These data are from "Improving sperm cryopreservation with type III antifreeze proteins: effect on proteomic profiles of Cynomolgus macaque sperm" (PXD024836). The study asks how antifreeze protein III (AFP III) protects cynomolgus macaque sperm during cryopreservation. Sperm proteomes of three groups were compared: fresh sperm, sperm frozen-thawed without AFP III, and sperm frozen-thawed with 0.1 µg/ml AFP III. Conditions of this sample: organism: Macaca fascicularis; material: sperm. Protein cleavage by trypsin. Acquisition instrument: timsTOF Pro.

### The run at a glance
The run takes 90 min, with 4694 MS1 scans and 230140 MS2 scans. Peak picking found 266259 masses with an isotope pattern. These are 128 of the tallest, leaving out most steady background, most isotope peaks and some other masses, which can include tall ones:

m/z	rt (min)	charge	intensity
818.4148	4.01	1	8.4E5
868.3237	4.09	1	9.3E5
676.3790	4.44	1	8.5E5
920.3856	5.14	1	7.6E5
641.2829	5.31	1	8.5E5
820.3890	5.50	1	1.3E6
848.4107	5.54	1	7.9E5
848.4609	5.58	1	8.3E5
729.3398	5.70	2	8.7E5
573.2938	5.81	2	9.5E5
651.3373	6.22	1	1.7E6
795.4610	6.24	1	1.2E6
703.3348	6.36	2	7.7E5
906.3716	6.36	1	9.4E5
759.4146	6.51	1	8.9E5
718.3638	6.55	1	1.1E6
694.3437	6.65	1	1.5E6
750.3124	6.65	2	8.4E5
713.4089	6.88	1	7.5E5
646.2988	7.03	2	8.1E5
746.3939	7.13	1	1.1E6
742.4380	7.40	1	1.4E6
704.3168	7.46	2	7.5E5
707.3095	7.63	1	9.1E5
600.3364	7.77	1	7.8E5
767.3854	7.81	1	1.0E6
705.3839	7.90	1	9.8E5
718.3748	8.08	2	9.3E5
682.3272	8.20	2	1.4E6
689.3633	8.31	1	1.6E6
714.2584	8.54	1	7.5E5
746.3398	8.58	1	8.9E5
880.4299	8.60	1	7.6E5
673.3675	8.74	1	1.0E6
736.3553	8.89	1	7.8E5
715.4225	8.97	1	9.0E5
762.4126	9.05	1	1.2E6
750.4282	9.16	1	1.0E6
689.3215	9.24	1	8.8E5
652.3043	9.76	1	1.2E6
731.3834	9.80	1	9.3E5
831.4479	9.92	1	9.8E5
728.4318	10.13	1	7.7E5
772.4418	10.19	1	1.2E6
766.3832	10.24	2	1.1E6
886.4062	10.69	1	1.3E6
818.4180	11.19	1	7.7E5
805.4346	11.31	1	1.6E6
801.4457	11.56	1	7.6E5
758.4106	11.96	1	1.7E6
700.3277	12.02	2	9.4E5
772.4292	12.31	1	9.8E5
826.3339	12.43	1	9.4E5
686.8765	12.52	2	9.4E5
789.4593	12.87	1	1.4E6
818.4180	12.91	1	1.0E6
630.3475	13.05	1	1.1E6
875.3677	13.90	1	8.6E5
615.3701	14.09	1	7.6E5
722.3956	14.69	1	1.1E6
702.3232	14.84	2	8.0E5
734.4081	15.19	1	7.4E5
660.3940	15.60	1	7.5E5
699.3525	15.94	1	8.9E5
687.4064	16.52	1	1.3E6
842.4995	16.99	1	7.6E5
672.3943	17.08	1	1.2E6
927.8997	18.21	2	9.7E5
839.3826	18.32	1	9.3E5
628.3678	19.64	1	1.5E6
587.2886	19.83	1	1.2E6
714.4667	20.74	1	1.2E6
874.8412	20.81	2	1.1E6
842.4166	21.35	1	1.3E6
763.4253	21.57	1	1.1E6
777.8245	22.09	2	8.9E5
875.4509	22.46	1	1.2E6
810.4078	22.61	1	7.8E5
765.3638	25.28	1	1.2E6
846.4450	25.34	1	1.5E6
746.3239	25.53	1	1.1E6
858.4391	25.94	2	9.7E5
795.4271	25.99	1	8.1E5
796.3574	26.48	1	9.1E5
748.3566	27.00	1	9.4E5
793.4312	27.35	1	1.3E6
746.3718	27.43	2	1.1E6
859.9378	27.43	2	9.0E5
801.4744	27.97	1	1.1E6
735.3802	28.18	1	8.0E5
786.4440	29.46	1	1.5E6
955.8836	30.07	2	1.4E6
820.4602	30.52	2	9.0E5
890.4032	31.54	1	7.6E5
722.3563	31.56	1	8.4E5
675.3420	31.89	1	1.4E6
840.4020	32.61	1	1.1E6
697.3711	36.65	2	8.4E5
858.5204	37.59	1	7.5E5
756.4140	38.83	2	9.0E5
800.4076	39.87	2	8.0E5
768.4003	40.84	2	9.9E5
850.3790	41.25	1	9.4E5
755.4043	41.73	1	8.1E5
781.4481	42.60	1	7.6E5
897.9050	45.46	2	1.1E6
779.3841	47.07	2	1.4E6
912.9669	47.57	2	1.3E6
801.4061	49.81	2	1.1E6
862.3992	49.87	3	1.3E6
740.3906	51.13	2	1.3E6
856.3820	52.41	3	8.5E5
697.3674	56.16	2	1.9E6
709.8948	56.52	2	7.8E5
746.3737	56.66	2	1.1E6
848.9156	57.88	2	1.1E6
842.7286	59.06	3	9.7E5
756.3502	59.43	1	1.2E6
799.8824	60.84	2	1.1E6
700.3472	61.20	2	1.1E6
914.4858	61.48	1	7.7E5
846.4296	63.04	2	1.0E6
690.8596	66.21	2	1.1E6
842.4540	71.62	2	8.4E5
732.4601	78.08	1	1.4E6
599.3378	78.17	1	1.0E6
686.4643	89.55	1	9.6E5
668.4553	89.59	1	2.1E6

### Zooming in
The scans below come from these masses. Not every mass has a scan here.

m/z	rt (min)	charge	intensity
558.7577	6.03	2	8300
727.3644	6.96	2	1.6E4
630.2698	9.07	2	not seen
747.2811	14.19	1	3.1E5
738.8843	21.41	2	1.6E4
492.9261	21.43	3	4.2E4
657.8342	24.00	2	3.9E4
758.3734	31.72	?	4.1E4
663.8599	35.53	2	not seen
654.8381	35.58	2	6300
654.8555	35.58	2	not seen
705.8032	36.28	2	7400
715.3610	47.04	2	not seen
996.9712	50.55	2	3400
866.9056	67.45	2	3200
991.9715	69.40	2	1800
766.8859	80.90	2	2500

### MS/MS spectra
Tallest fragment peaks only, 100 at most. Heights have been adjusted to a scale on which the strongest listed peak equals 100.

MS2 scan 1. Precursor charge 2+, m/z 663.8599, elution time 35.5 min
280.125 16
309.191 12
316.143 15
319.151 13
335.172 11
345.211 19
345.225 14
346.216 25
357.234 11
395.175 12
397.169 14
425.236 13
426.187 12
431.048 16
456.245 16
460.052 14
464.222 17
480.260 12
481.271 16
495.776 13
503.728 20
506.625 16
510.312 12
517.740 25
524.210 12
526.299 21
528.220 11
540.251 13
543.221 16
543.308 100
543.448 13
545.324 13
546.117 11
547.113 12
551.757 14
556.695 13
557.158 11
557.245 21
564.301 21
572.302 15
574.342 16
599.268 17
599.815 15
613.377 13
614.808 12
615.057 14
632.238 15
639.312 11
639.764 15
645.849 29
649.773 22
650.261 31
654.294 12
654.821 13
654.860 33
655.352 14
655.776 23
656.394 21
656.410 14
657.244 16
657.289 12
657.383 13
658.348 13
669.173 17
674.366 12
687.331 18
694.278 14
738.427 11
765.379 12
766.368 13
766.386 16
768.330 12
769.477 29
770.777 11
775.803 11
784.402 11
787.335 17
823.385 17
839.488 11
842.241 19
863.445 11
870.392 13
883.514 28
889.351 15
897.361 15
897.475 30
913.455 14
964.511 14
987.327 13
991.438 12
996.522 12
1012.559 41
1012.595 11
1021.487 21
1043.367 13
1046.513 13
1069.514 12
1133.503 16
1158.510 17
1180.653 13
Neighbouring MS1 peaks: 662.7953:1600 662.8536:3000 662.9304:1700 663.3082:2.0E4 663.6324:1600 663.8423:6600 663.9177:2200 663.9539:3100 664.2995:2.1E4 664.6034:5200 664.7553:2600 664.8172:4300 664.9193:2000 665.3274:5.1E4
Candidate peptides:
* QSVENLLPTPTK (very high)
Explained peaks: 345.211: y3+, 456.245: VENL internal, 543.308: y5+, 654.860: precursor-H2O++, 655.352: precursor-NH3++, 656.394: y6+, 769.477: y7+, 883.514: y8+, 964.511: b9-H2O+, 1012.559: y9+, 1180.653: y11-H2O+

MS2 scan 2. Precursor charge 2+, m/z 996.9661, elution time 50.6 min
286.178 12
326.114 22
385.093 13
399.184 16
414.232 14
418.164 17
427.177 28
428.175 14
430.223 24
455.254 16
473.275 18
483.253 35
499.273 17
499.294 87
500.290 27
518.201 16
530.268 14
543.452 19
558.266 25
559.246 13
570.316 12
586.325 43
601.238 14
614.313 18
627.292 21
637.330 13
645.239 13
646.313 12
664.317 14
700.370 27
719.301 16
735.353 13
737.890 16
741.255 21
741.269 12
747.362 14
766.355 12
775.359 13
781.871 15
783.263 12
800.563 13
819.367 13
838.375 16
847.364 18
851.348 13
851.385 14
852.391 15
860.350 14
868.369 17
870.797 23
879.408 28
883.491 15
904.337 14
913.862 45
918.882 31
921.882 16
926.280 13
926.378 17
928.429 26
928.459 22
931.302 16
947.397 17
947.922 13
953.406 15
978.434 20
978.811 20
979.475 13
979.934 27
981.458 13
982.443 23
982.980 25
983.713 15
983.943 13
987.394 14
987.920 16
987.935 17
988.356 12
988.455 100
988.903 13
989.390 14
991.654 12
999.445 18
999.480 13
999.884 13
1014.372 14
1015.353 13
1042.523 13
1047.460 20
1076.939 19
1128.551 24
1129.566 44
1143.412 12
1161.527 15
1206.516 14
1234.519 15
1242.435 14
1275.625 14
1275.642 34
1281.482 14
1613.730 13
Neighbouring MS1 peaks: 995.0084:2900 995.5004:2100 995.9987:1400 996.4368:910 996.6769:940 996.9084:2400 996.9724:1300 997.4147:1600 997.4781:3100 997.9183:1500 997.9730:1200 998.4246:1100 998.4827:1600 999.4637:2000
Candidate peptides:
* TIDDIC[+57.0215]FSLNNNSPNIR (high)
Explained peaks: 427.177: b4-H2O+, 499.294: y4+, 558.266: b5+, 586.325: y5+, 700.370: y6+, 766.355: y13-NH3++, 847.364: b7-H2O+, 928.459: y8+, 988.455: precursor-NH3++, 1047.460: b9-H2O+, 1128.551: y10+, 1161.527: b10-H2O+, 1275.642: y11+

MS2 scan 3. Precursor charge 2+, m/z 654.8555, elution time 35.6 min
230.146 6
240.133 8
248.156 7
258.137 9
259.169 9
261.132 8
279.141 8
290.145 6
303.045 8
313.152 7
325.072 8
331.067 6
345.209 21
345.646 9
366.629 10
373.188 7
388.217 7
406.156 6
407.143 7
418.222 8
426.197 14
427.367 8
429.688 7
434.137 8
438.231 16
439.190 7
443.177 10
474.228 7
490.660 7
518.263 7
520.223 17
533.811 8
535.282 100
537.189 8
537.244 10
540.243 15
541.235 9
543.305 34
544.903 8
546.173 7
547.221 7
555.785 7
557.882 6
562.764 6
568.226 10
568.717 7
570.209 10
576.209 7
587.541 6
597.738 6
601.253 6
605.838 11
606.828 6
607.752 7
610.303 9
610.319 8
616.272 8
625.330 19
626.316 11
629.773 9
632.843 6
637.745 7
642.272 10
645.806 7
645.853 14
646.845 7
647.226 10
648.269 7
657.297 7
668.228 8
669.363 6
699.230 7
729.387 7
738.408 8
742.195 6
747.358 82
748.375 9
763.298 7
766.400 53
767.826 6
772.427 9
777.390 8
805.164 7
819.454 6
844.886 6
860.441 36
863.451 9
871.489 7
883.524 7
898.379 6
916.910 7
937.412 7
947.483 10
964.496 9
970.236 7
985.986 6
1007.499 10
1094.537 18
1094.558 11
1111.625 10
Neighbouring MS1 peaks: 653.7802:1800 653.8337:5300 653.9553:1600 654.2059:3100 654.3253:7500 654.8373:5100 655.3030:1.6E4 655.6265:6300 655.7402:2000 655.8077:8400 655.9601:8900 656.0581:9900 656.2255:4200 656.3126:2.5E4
Against scan 1, this peptide measures about 18.01 Da lighter. The peaks in common include scan 1's y3+, y5+ and y8+.
Candidate peptides:
* QS[-18.0106]VENLLPTPTK (high)
Explained peaks: 230.146: y2-H2O+, 248.156: y2+, 279.141: b3-H2O+, 345.209: y3+, 426.197: b4+, 540.243: b5+, 543.305: y5+, 645.853: precursor-H2O++, 738.408: a7+, 766.400: b7+, 863.451: b8+, 883.524: y8+, 947.483: b9-NH3+, 964.496: b9+, 1111.625: y10+

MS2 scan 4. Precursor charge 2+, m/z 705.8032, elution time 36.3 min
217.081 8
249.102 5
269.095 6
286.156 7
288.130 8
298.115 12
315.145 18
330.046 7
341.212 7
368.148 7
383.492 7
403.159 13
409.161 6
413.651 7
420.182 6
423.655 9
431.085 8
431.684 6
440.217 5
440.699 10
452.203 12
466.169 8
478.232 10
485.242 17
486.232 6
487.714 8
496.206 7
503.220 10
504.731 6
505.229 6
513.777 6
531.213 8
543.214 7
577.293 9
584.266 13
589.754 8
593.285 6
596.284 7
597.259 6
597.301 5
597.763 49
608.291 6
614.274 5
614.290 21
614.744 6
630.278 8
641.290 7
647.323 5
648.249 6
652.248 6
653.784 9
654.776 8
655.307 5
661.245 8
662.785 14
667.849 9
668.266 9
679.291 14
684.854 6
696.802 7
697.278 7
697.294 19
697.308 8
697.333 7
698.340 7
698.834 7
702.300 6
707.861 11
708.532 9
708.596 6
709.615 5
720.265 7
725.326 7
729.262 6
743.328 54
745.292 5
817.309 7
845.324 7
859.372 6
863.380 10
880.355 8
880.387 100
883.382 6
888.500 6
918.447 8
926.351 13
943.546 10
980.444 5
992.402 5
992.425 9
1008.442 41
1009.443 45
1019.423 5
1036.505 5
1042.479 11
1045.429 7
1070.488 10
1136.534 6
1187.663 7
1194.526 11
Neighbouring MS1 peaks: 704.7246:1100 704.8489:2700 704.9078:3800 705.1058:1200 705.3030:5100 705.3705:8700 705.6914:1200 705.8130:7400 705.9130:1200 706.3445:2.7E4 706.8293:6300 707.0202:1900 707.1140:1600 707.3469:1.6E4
Candidate peptides:
* SEWQHEEFYR (very high)
Explained peaks: 217.081: b2+, 403.159: b3+, 431.684: y6-H2O++, 440.699: y6++, 452.203: WQH internal, 485.242: y3+, 496.206: y7-NH3++, 503.220: a4+, 504.731: y7++, 505.229: y7++ isotope, 531.213: b4+, 543.214: HEEF internal, 596.284: y4-H2O+, 597.259: y4-NH3+, 597.763: y8++, 614.290: y4+, 653.784: y9-NH3++, 668.266: b5+, 696.802: precursor-H2O++, 697.294: precursor-NH3++, 697.308: precursor-H2O++ isotope, 725.326: y5-H2O+, 743.328: y5+, 863.380: y6-NH3+, 880.387: y6+, 926.351: b7+, 1008.442: y7+, 1009.443: y7+ isotope, 1194.526: y8+

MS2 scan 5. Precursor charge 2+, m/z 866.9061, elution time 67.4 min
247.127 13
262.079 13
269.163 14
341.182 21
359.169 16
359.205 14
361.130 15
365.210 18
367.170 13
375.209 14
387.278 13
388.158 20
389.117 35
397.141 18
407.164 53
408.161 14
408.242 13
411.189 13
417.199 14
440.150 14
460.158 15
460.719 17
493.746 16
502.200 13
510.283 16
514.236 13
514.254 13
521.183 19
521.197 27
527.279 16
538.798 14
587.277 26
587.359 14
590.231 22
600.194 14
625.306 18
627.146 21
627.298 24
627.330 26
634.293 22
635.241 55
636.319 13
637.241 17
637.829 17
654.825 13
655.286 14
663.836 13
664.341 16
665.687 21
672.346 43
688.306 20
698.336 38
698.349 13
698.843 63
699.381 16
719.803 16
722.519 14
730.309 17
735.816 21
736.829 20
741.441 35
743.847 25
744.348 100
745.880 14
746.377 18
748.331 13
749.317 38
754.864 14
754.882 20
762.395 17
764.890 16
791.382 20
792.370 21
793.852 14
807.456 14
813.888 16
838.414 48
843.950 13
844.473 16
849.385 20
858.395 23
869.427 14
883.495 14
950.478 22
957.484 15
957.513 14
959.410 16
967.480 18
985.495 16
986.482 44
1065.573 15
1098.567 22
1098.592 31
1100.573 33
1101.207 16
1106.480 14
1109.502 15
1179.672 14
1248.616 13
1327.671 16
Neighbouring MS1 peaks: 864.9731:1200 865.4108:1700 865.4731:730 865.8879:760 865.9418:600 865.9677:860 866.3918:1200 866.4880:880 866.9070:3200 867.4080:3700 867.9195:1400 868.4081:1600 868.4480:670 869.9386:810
Candidate peptides:
* IPSITDPNFINNC[+57.0215]LD (very high)
Explained peaks: 247.127: y2+, 407.164: y3+, 521.197: y4+, 627.330: b6+, 635.241: y5+, 730.309: y6-H2O+, 748.331: y6+, 838.414: b8+, 858.395: precursor-NH3++, 967.480: b9-H2O+, 985.495: b9+, 1098.592: b10+, 1106.480: y9+

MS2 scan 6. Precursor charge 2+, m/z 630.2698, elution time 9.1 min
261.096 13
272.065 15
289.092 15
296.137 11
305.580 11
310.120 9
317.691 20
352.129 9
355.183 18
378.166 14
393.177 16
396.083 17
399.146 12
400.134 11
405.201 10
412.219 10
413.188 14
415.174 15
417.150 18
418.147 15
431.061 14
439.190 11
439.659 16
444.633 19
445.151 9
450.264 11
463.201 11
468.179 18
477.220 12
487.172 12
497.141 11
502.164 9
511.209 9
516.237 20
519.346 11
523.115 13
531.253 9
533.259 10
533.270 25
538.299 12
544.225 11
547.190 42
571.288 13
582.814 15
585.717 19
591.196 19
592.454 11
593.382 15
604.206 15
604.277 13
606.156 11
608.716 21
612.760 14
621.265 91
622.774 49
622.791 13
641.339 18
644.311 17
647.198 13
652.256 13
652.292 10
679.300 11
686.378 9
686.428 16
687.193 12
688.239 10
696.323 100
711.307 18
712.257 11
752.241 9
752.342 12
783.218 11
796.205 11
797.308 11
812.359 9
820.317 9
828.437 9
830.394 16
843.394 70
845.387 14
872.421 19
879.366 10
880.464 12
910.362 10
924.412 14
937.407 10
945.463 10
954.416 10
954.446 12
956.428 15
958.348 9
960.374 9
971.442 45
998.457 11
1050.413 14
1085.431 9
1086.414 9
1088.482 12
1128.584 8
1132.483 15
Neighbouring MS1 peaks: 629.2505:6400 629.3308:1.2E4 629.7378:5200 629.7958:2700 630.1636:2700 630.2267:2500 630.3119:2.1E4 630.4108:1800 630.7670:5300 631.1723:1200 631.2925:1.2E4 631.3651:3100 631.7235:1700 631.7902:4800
Candidate peptides:
* QC[+57.0215]QFYQTER (very high)
Explained peaks: 261.096: a2+, 272.065: b2-NH3+, 289.092: b2+, 399.146: b3-H2O+, 400.134: b3-NH3+, 405.201: y3+, 413.188: y6-H2O++, 417.150: b3+, 439.190: QFY internal, 477.220: y7-H2O++, 516.237: y4-NH3+, 533.270: y4+, 547.190: b4-NH3+, 621.265: precursor-H2O++, 679.300: y5-NH3+, 696.323: y5+, 843.394: y6+, 954.446: y7-NH3+, 971.442: y7+, 1085.431: b8+

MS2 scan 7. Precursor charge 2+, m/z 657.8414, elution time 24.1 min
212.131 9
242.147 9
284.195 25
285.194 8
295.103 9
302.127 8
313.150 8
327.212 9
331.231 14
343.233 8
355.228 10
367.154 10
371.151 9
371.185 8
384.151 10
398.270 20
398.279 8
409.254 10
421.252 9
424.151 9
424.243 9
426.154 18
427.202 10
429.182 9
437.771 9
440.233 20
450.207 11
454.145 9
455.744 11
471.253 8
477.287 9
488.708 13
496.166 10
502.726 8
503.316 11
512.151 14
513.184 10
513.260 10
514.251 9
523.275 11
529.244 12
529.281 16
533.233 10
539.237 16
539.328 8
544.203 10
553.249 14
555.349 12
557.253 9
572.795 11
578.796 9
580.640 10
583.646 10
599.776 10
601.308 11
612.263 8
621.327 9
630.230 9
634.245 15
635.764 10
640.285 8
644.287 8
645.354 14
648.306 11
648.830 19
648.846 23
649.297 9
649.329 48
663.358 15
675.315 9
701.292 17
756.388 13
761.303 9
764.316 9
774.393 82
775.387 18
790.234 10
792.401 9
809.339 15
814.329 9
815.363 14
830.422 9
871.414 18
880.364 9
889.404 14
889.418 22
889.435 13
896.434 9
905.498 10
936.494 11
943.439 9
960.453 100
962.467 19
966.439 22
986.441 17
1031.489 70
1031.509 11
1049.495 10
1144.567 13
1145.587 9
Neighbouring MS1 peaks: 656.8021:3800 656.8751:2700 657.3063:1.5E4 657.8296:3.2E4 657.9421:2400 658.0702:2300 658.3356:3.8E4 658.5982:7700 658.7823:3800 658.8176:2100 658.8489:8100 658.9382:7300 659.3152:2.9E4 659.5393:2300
Candidate peptides:
* GILAADE[-18.0106]STGSIAK (very low)
* GILAADEST[-18.0106]GSIAK (very low)
* GILAADESTGS[-18.0106]IAK (very low)
* GILAAD[-18.0106]ESTGSIAK (very low)
The peaks do not settle the modification site.
Explained peaks for the first candidate: 284.195: b3+, 331.231: y3+, 355.228: b4+, 523.275: b6-H2O+, 572.795: y12++, 645.354: y7-H2O+, 648.846: precursor-H2O++, 649.329: precursor-NH3++, 663.358: y7+, 756.388: y8-H2O+, 774.393: y8+, 871.414: y9-H2O+, 889.418: y9+, 943.439: y10-NH3+, 960.453: y10+, 966.439: b11-H2O+, 1031.509: y11+, 1144.567: y12+

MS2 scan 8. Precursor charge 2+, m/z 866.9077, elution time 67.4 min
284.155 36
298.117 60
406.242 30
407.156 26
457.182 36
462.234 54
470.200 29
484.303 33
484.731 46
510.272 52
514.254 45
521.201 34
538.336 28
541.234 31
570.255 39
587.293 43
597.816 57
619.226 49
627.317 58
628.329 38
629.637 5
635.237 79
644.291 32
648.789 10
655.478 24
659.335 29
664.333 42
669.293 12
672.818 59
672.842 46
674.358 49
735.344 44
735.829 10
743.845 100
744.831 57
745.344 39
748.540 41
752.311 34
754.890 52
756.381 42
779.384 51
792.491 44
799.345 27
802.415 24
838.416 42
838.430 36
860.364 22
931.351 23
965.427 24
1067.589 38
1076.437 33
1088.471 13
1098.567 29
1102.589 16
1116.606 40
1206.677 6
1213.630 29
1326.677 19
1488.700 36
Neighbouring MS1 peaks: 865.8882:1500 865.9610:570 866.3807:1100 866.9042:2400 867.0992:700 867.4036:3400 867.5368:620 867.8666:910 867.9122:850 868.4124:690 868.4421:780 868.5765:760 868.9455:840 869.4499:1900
The same precursor as scan 5 and at about the same time. Recurring here: scan 5's b8+, b10+, y3+, y4+ and y5+.
Candidate peptides:
* IPSITDPNFINNC[+57.0215]LD (moderate)
Explained peaks: 407.156: y3+, 521.201: y4+, 635.237: y5+, 838.430: b8+, 1088.471: y9-H2O+, 1098.567: b10+, 1326.677: b12+

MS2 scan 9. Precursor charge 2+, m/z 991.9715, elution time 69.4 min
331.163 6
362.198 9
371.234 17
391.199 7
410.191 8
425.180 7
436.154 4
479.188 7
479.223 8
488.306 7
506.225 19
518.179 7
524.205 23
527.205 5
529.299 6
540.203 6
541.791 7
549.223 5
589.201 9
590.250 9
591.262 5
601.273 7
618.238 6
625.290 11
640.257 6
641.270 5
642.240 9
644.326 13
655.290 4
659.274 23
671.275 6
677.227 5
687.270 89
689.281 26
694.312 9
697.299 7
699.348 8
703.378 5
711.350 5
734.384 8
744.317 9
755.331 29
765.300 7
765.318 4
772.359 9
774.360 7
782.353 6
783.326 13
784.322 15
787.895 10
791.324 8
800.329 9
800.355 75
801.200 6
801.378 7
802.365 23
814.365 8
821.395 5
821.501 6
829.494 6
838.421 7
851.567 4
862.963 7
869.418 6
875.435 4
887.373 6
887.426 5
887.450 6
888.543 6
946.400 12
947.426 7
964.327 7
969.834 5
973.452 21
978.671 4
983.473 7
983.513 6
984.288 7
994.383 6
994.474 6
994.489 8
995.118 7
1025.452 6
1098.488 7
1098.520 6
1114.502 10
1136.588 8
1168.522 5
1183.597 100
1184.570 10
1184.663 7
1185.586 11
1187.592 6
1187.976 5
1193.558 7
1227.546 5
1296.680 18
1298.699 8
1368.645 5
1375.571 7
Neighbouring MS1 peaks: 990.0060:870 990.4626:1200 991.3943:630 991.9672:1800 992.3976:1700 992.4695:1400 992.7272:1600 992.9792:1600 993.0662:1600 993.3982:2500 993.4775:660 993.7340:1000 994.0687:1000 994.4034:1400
Candidate peptides:
* DFFNYLPLSNQDSAPVR (high)
Explained peaks: 371.234: y3+, 524.205: b4+, 529.299: y5+, 644.326: y6+, 655.290: PLSNQD internal, 659.274: a5+, 687.270: b5+, 772.359: a6+, 782.353: b6-H2O+, 783.326: b6-NH3+, 800.355: b6+, 869.418: y8-NH3+, 973.452: y9+, 983.473: precursor-NH3++, 1183.597: y11+, 1193.558: b10-H2O+, 1296.680: y12+

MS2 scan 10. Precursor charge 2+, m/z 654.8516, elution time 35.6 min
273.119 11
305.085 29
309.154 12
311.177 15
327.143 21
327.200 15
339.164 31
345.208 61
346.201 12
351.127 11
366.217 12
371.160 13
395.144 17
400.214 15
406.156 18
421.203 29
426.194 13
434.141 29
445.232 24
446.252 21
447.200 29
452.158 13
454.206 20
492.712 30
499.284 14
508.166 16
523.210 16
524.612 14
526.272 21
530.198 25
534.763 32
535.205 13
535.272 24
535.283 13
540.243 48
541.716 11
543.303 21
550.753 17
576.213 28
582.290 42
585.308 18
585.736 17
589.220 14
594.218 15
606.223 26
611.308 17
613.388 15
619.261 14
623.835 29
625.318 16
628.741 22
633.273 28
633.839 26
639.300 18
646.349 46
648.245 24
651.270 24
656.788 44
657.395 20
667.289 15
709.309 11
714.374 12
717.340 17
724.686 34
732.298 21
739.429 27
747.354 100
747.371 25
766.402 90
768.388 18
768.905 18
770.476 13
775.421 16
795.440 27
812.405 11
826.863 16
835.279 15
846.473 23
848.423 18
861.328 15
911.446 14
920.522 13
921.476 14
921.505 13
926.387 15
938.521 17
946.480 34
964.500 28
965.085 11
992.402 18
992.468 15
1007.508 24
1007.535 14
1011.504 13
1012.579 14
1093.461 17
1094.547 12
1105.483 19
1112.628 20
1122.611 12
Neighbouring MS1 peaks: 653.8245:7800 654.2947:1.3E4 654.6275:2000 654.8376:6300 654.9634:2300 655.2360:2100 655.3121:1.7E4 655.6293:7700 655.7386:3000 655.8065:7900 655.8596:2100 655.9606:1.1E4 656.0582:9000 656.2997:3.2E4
The same precursor as scan 3 and at about the same time. Shared peaks include that scan's b4+, b5+, b7+, b9+, y3+ and y5+.
Candidate peptides:
* QS[-18.0106]VENLLPTPTK (low)
* QSVE[-18.0106]NLLPTPTK (very low)
The peaks do not settle the modification site.
Explained peaks for the first candidate: 327.200: y3-H2O+, 345.208: y3+, 426.194: b4+, 446.252: y4+, 523.210: b5-NH3+, 526.272: y5-NH3+, 540.243: b5+, 543.303: y5+, 646.349: precursor-NH3++, 766.402: b7+, 946.480: b9-H2O+, 964.500: b9+, 1012.579: y9+

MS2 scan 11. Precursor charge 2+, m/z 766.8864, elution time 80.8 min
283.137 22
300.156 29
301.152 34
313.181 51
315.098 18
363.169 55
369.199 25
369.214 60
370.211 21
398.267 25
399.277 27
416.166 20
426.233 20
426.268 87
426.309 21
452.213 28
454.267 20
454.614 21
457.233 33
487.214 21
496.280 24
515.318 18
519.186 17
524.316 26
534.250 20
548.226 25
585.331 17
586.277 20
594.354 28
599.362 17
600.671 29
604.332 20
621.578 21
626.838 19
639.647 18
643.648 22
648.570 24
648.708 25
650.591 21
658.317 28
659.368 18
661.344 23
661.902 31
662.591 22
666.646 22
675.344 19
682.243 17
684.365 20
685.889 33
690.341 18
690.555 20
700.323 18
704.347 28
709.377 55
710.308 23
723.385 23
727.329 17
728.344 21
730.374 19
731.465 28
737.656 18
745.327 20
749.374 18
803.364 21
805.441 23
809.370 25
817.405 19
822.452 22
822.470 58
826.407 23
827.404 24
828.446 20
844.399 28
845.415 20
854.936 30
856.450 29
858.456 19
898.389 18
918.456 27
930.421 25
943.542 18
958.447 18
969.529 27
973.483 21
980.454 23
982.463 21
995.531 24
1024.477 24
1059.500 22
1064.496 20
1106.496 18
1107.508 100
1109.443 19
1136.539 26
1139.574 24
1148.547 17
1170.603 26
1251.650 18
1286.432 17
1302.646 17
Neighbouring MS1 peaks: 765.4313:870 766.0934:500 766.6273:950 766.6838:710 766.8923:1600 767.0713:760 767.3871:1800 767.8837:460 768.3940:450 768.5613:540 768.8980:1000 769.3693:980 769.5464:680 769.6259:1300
Candidate peptides:
* VVNLPADLFNSVMN (very high)
Explained peaks: 313.181: b3+, 363.169: y3+, 426.268: b4+, 594.354: b6+, 658.317: PADLFN internal, 709.377: b7+, 805.441: b8-NH3+, 822.470: b8+, 969.529: b9+, 1107.508: y10+, 1170.603: b11+, 1251.650: b12-H2O+

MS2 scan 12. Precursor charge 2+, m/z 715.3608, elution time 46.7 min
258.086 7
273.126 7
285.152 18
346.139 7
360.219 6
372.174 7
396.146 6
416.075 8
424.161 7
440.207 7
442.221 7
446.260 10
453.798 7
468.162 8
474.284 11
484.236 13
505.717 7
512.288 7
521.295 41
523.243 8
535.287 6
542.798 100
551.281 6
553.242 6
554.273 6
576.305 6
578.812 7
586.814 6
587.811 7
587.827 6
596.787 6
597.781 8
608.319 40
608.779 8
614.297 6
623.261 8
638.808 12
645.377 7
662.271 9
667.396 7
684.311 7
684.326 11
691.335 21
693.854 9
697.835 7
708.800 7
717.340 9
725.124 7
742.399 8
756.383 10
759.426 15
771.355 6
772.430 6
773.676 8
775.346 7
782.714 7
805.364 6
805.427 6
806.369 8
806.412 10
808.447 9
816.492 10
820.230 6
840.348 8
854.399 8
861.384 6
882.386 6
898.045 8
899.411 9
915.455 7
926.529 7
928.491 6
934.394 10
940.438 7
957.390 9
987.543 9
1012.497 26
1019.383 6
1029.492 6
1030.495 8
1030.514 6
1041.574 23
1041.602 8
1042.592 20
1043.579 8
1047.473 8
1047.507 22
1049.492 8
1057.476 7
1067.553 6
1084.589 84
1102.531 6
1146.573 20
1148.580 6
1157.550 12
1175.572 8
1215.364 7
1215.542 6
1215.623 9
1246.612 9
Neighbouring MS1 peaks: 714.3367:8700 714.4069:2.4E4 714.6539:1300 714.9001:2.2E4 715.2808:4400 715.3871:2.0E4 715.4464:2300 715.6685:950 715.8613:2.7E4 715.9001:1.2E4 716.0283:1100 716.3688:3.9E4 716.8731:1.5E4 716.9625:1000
Candidate peptides:
* DVMPEVNK[+43.0058]VLDK (very low)
* DVMPEVNKVLDK[+43.0058] (very low)
The peaks do not settle the modification site.
Explained peaks for the first candidate: 346.139: b3+, 440.207: PEVN internal, 474.284: y4+, 542.798: y9++, 608.319: y10++, 645.377: y5+, 742.399: y6-NH3+, 759.426: y6+, 987.543: y8+, 1067.553: y9-NH3+, 1084.589: y9+, 1215.623: y10+

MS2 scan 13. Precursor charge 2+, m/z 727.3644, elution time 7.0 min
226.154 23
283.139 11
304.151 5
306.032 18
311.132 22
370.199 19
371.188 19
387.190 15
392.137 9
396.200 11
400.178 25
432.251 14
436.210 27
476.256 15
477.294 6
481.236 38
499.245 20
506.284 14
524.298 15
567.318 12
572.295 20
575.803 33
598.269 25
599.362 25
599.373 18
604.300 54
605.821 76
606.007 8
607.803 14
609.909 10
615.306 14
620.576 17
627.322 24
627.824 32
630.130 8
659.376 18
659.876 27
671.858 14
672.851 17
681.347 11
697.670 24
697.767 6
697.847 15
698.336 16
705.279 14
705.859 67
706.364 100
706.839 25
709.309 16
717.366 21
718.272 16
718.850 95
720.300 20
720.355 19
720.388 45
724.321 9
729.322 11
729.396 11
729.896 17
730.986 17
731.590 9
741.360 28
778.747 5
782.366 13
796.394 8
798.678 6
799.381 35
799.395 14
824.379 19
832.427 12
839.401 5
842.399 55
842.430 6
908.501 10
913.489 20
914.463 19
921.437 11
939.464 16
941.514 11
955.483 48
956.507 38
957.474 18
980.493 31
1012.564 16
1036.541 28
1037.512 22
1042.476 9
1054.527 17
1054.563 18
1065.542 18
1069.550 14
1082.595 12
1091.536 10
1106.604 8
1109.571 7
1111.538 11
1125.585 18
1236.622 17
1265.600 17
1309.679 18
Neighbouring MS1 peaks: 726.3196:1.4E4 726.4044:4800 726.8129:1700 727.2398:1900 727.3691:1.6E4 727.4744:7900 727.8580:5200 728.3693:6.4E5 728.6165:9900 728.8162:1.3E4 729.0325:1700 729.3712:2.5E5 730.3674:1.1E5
Candidate peptides:
* EAQAVLTHEK[+43.0058]ER (low)
Explained peaks: 311.132: b3-H2O+, 400.178: b4+, 481.236: b5-H2O+, 499.245: b5+, 575.803: b10++, 604.300: y4+, 627.322: y10++, 627.824: y10++ isotope, 718.850: precursor-NH3++, 724.321: y5-NH3+, 741.360: y5+, 824.379: y6-H2O+, 832.427: b8-H2O+, 842.399: y6+, 955.483: y7+, 1036.541: y8-H2O+, 1037.512: y8-NH3+, 1054.563: y8+, 1125.585: y9+, 1236.622: y10-NH3+

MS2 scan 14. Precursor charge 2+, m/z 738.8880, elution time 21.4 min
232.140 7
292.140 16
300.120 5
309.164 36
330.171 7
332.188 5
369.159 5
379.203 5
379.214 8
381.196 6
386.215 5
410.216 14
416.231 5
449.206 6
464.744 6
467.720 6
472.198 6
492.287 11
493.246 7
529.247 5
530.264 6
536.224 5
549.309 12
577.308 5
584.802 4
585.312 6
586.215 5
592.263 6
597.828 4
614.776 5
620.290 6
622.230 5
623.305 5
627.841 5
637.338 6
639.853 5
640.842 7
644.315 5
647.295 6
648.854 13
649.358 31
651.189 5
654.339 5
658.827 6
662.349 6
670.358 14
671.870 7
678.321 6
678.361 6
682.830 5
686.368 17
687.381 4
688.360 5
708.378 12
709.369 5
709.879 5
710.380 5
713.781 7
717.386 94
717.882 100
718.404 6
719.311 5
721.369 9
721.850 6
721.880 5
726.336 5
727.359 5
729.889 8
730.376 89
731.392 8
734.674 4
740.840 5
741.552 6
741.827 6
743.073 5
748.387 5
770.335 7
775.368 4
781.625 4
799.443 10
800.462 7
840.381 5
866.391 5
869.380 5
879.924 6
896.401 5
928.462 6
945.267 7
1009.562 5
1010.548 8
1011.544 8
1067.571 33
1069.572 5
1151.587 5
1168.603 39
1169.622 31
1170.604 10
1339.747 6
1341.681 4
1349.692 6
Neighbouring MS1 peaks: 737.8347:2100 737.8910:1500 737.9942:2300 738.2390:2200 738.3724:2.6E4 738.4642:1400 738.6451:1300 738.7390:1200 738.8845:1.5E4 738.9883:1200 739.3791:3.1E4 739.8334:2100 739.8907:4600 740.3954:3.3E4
Candidate peptides:
* HK[+43.0058]TGPNLHGLFGR (high)
Explained peaks: 232.140: y2+, 292.140: b2-NH3+, 309.164: b2+, 379.214: y3+, 410.216: b3+, 464.744: b8++, 492.287: y4+, 493.246: b9++, 549.309: y5+, 584.802: y11++, 670.358: y12++, 678.321: b6+, 686.368: y6+, 729.889: precursor-H2O++, 730.376: precursor-NH3++, 799.443: y7+, 928.462: b8+, 1010.548: y9+, 1011.544: y9+ isotope, 1067.571: y10+, 1151.587: y11-NH3+, 1168.603: y11+, 1339.747: y12+

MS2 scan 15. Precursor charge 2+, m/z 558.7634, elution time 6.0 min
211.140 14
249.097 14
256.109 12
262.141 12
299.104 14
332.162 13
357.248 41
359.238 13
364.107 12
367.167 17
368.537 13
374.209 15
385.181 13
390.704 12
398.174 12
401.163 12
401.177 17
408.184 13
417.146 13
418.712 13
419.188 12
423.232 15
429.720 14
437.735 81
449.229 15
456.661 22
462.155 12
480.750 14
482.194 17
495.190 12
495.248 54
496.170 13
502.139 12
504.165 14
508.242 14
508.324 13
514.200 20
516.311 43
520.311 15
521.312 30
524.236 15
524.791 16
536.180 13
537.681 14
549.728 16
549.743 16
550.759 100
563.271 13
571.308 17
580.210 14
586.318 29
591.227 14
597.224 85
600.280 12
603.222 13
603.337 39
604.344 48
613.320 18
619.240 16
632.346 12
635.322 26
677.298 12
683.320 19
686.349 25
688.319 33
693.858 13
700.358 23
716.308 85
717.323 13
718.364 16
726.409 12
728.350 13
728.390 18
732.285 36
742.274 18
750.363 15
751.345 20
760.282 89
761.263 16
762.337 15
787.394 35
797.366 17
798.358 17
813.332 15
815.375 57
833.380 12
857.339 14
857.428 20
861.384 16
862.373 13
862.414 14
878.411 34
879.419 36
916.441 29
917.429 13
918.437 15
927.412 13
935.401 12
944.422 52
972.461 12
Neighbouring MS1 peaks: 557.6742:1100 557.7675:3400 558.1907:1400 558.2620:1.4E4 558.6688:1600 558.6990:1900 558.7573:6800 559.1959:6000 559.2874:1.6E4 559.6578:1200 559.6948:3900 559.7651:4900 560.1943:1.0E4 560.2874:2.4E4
Candidate peptides:
* THQDDYPIK (very high)
Explained peaks: 357.248: y3+, 367.167: b3+, 482.194: b4+, 508.242: y8++, 520.311: y4+, 597.224: b5+, 732.285: a6+, 742.274: b6-H2O+, 750.363: y6+, 760.282: b6+, 857.339: b7+, 861.384: y7-NH3+, 878.411: y7+, 879.419: y7+ isotope

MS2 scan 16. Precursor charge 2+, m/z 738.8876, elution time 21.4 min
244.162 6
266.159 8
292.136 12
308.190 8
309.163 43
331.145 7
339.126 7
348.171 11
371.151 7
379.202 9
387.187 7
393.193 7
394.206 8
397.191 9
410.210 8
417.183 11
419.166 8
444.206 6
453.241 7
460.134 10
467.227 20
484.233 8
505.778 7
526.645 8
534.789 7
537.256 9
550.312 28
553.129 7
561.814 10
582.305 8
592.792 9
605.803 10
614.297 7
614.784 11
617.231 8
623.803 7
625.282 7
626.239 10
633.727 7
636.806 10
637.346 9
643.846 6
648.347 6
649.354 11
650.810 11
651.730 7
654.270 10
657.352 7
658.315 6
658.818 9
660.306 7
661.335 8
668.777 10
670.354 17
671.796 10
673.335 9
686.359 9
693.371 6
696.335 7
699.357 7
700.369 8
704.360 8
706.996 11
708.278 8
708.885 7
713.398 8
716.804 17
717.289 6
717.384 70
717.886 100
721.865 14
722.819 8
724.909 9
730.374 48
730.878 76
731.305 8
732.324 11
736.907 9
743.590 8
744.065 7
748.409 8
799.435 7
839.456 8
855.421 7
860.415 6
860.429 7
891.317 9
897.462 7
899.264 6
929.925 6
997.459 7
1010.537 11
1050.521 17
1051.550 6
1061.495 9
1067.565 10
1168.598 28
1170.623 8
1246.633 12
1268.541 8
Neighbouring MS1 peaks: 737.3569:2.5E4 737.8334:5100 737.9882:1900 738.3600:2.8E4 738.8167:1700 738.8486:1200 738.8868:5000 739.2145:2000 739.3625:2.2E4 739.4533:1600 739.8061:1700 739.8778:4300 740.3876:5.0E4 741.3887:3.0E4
Candidate peptides:
* HK[+43.0058]TGPNLHGLFGR (low)
Explained peaks: 292.136: b2-NH3+, 309.163: b2+, 331.145: b6-NH3++, 379.202: y3+, 393.193: b3-NH3+, 410.210: b3+, 467.227: b4+, 484.233: b9-H2O++, 505.778: y9++, 660.306: b6-H2O+, 670.354: y12++, 686.359: y6+, 730.374: precursor-NH3++, 730.878: precursor-NH3++ isotope, 799.435: y7+, 1010.537: y9+, 1050.521: y10-NH3+, 1067.565: y10+, 1168.598: y11+

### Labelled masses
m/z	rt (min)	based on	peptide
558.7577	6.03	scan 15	THQDDYPIK
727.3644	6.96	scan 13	EAQAVLTHEK[+43.0058]ER (uncertain)
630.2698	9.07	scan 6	QC[+57.0215]QFYQTER
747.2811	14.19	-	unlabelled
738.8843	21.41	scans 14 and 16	HK[+43.0058]TGPNLHGLFGR
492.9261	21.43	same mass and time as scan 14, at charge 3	HK[+43.0058]TGPNLHGLFGR
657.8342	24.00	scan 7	GILAADE[-18.0106]STGSIAK (only a guess)
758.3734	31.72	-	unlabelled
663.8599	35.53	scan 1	QSVENLLPTPTK
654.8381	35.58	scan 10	QS[-18.0106]VENLLPTPTK (site uncertain)
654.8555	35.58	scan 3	QS[-18.0106]VENLLPTPTK
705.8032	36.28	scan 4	SEWQHEEFYR
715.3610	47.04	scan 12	DVMPEVNK[+43.0058]VLDK (only a guess)
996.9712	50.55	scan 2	TIDDIC[+57.0215]FSLNNNSPNIR
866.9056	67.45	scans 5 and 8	IPSITDPNFINNC[+57.0215]LD
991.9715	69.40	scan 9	DFFNYLPLSNQDSAPVR
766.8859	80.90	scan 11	VVNLPADLFNSVMN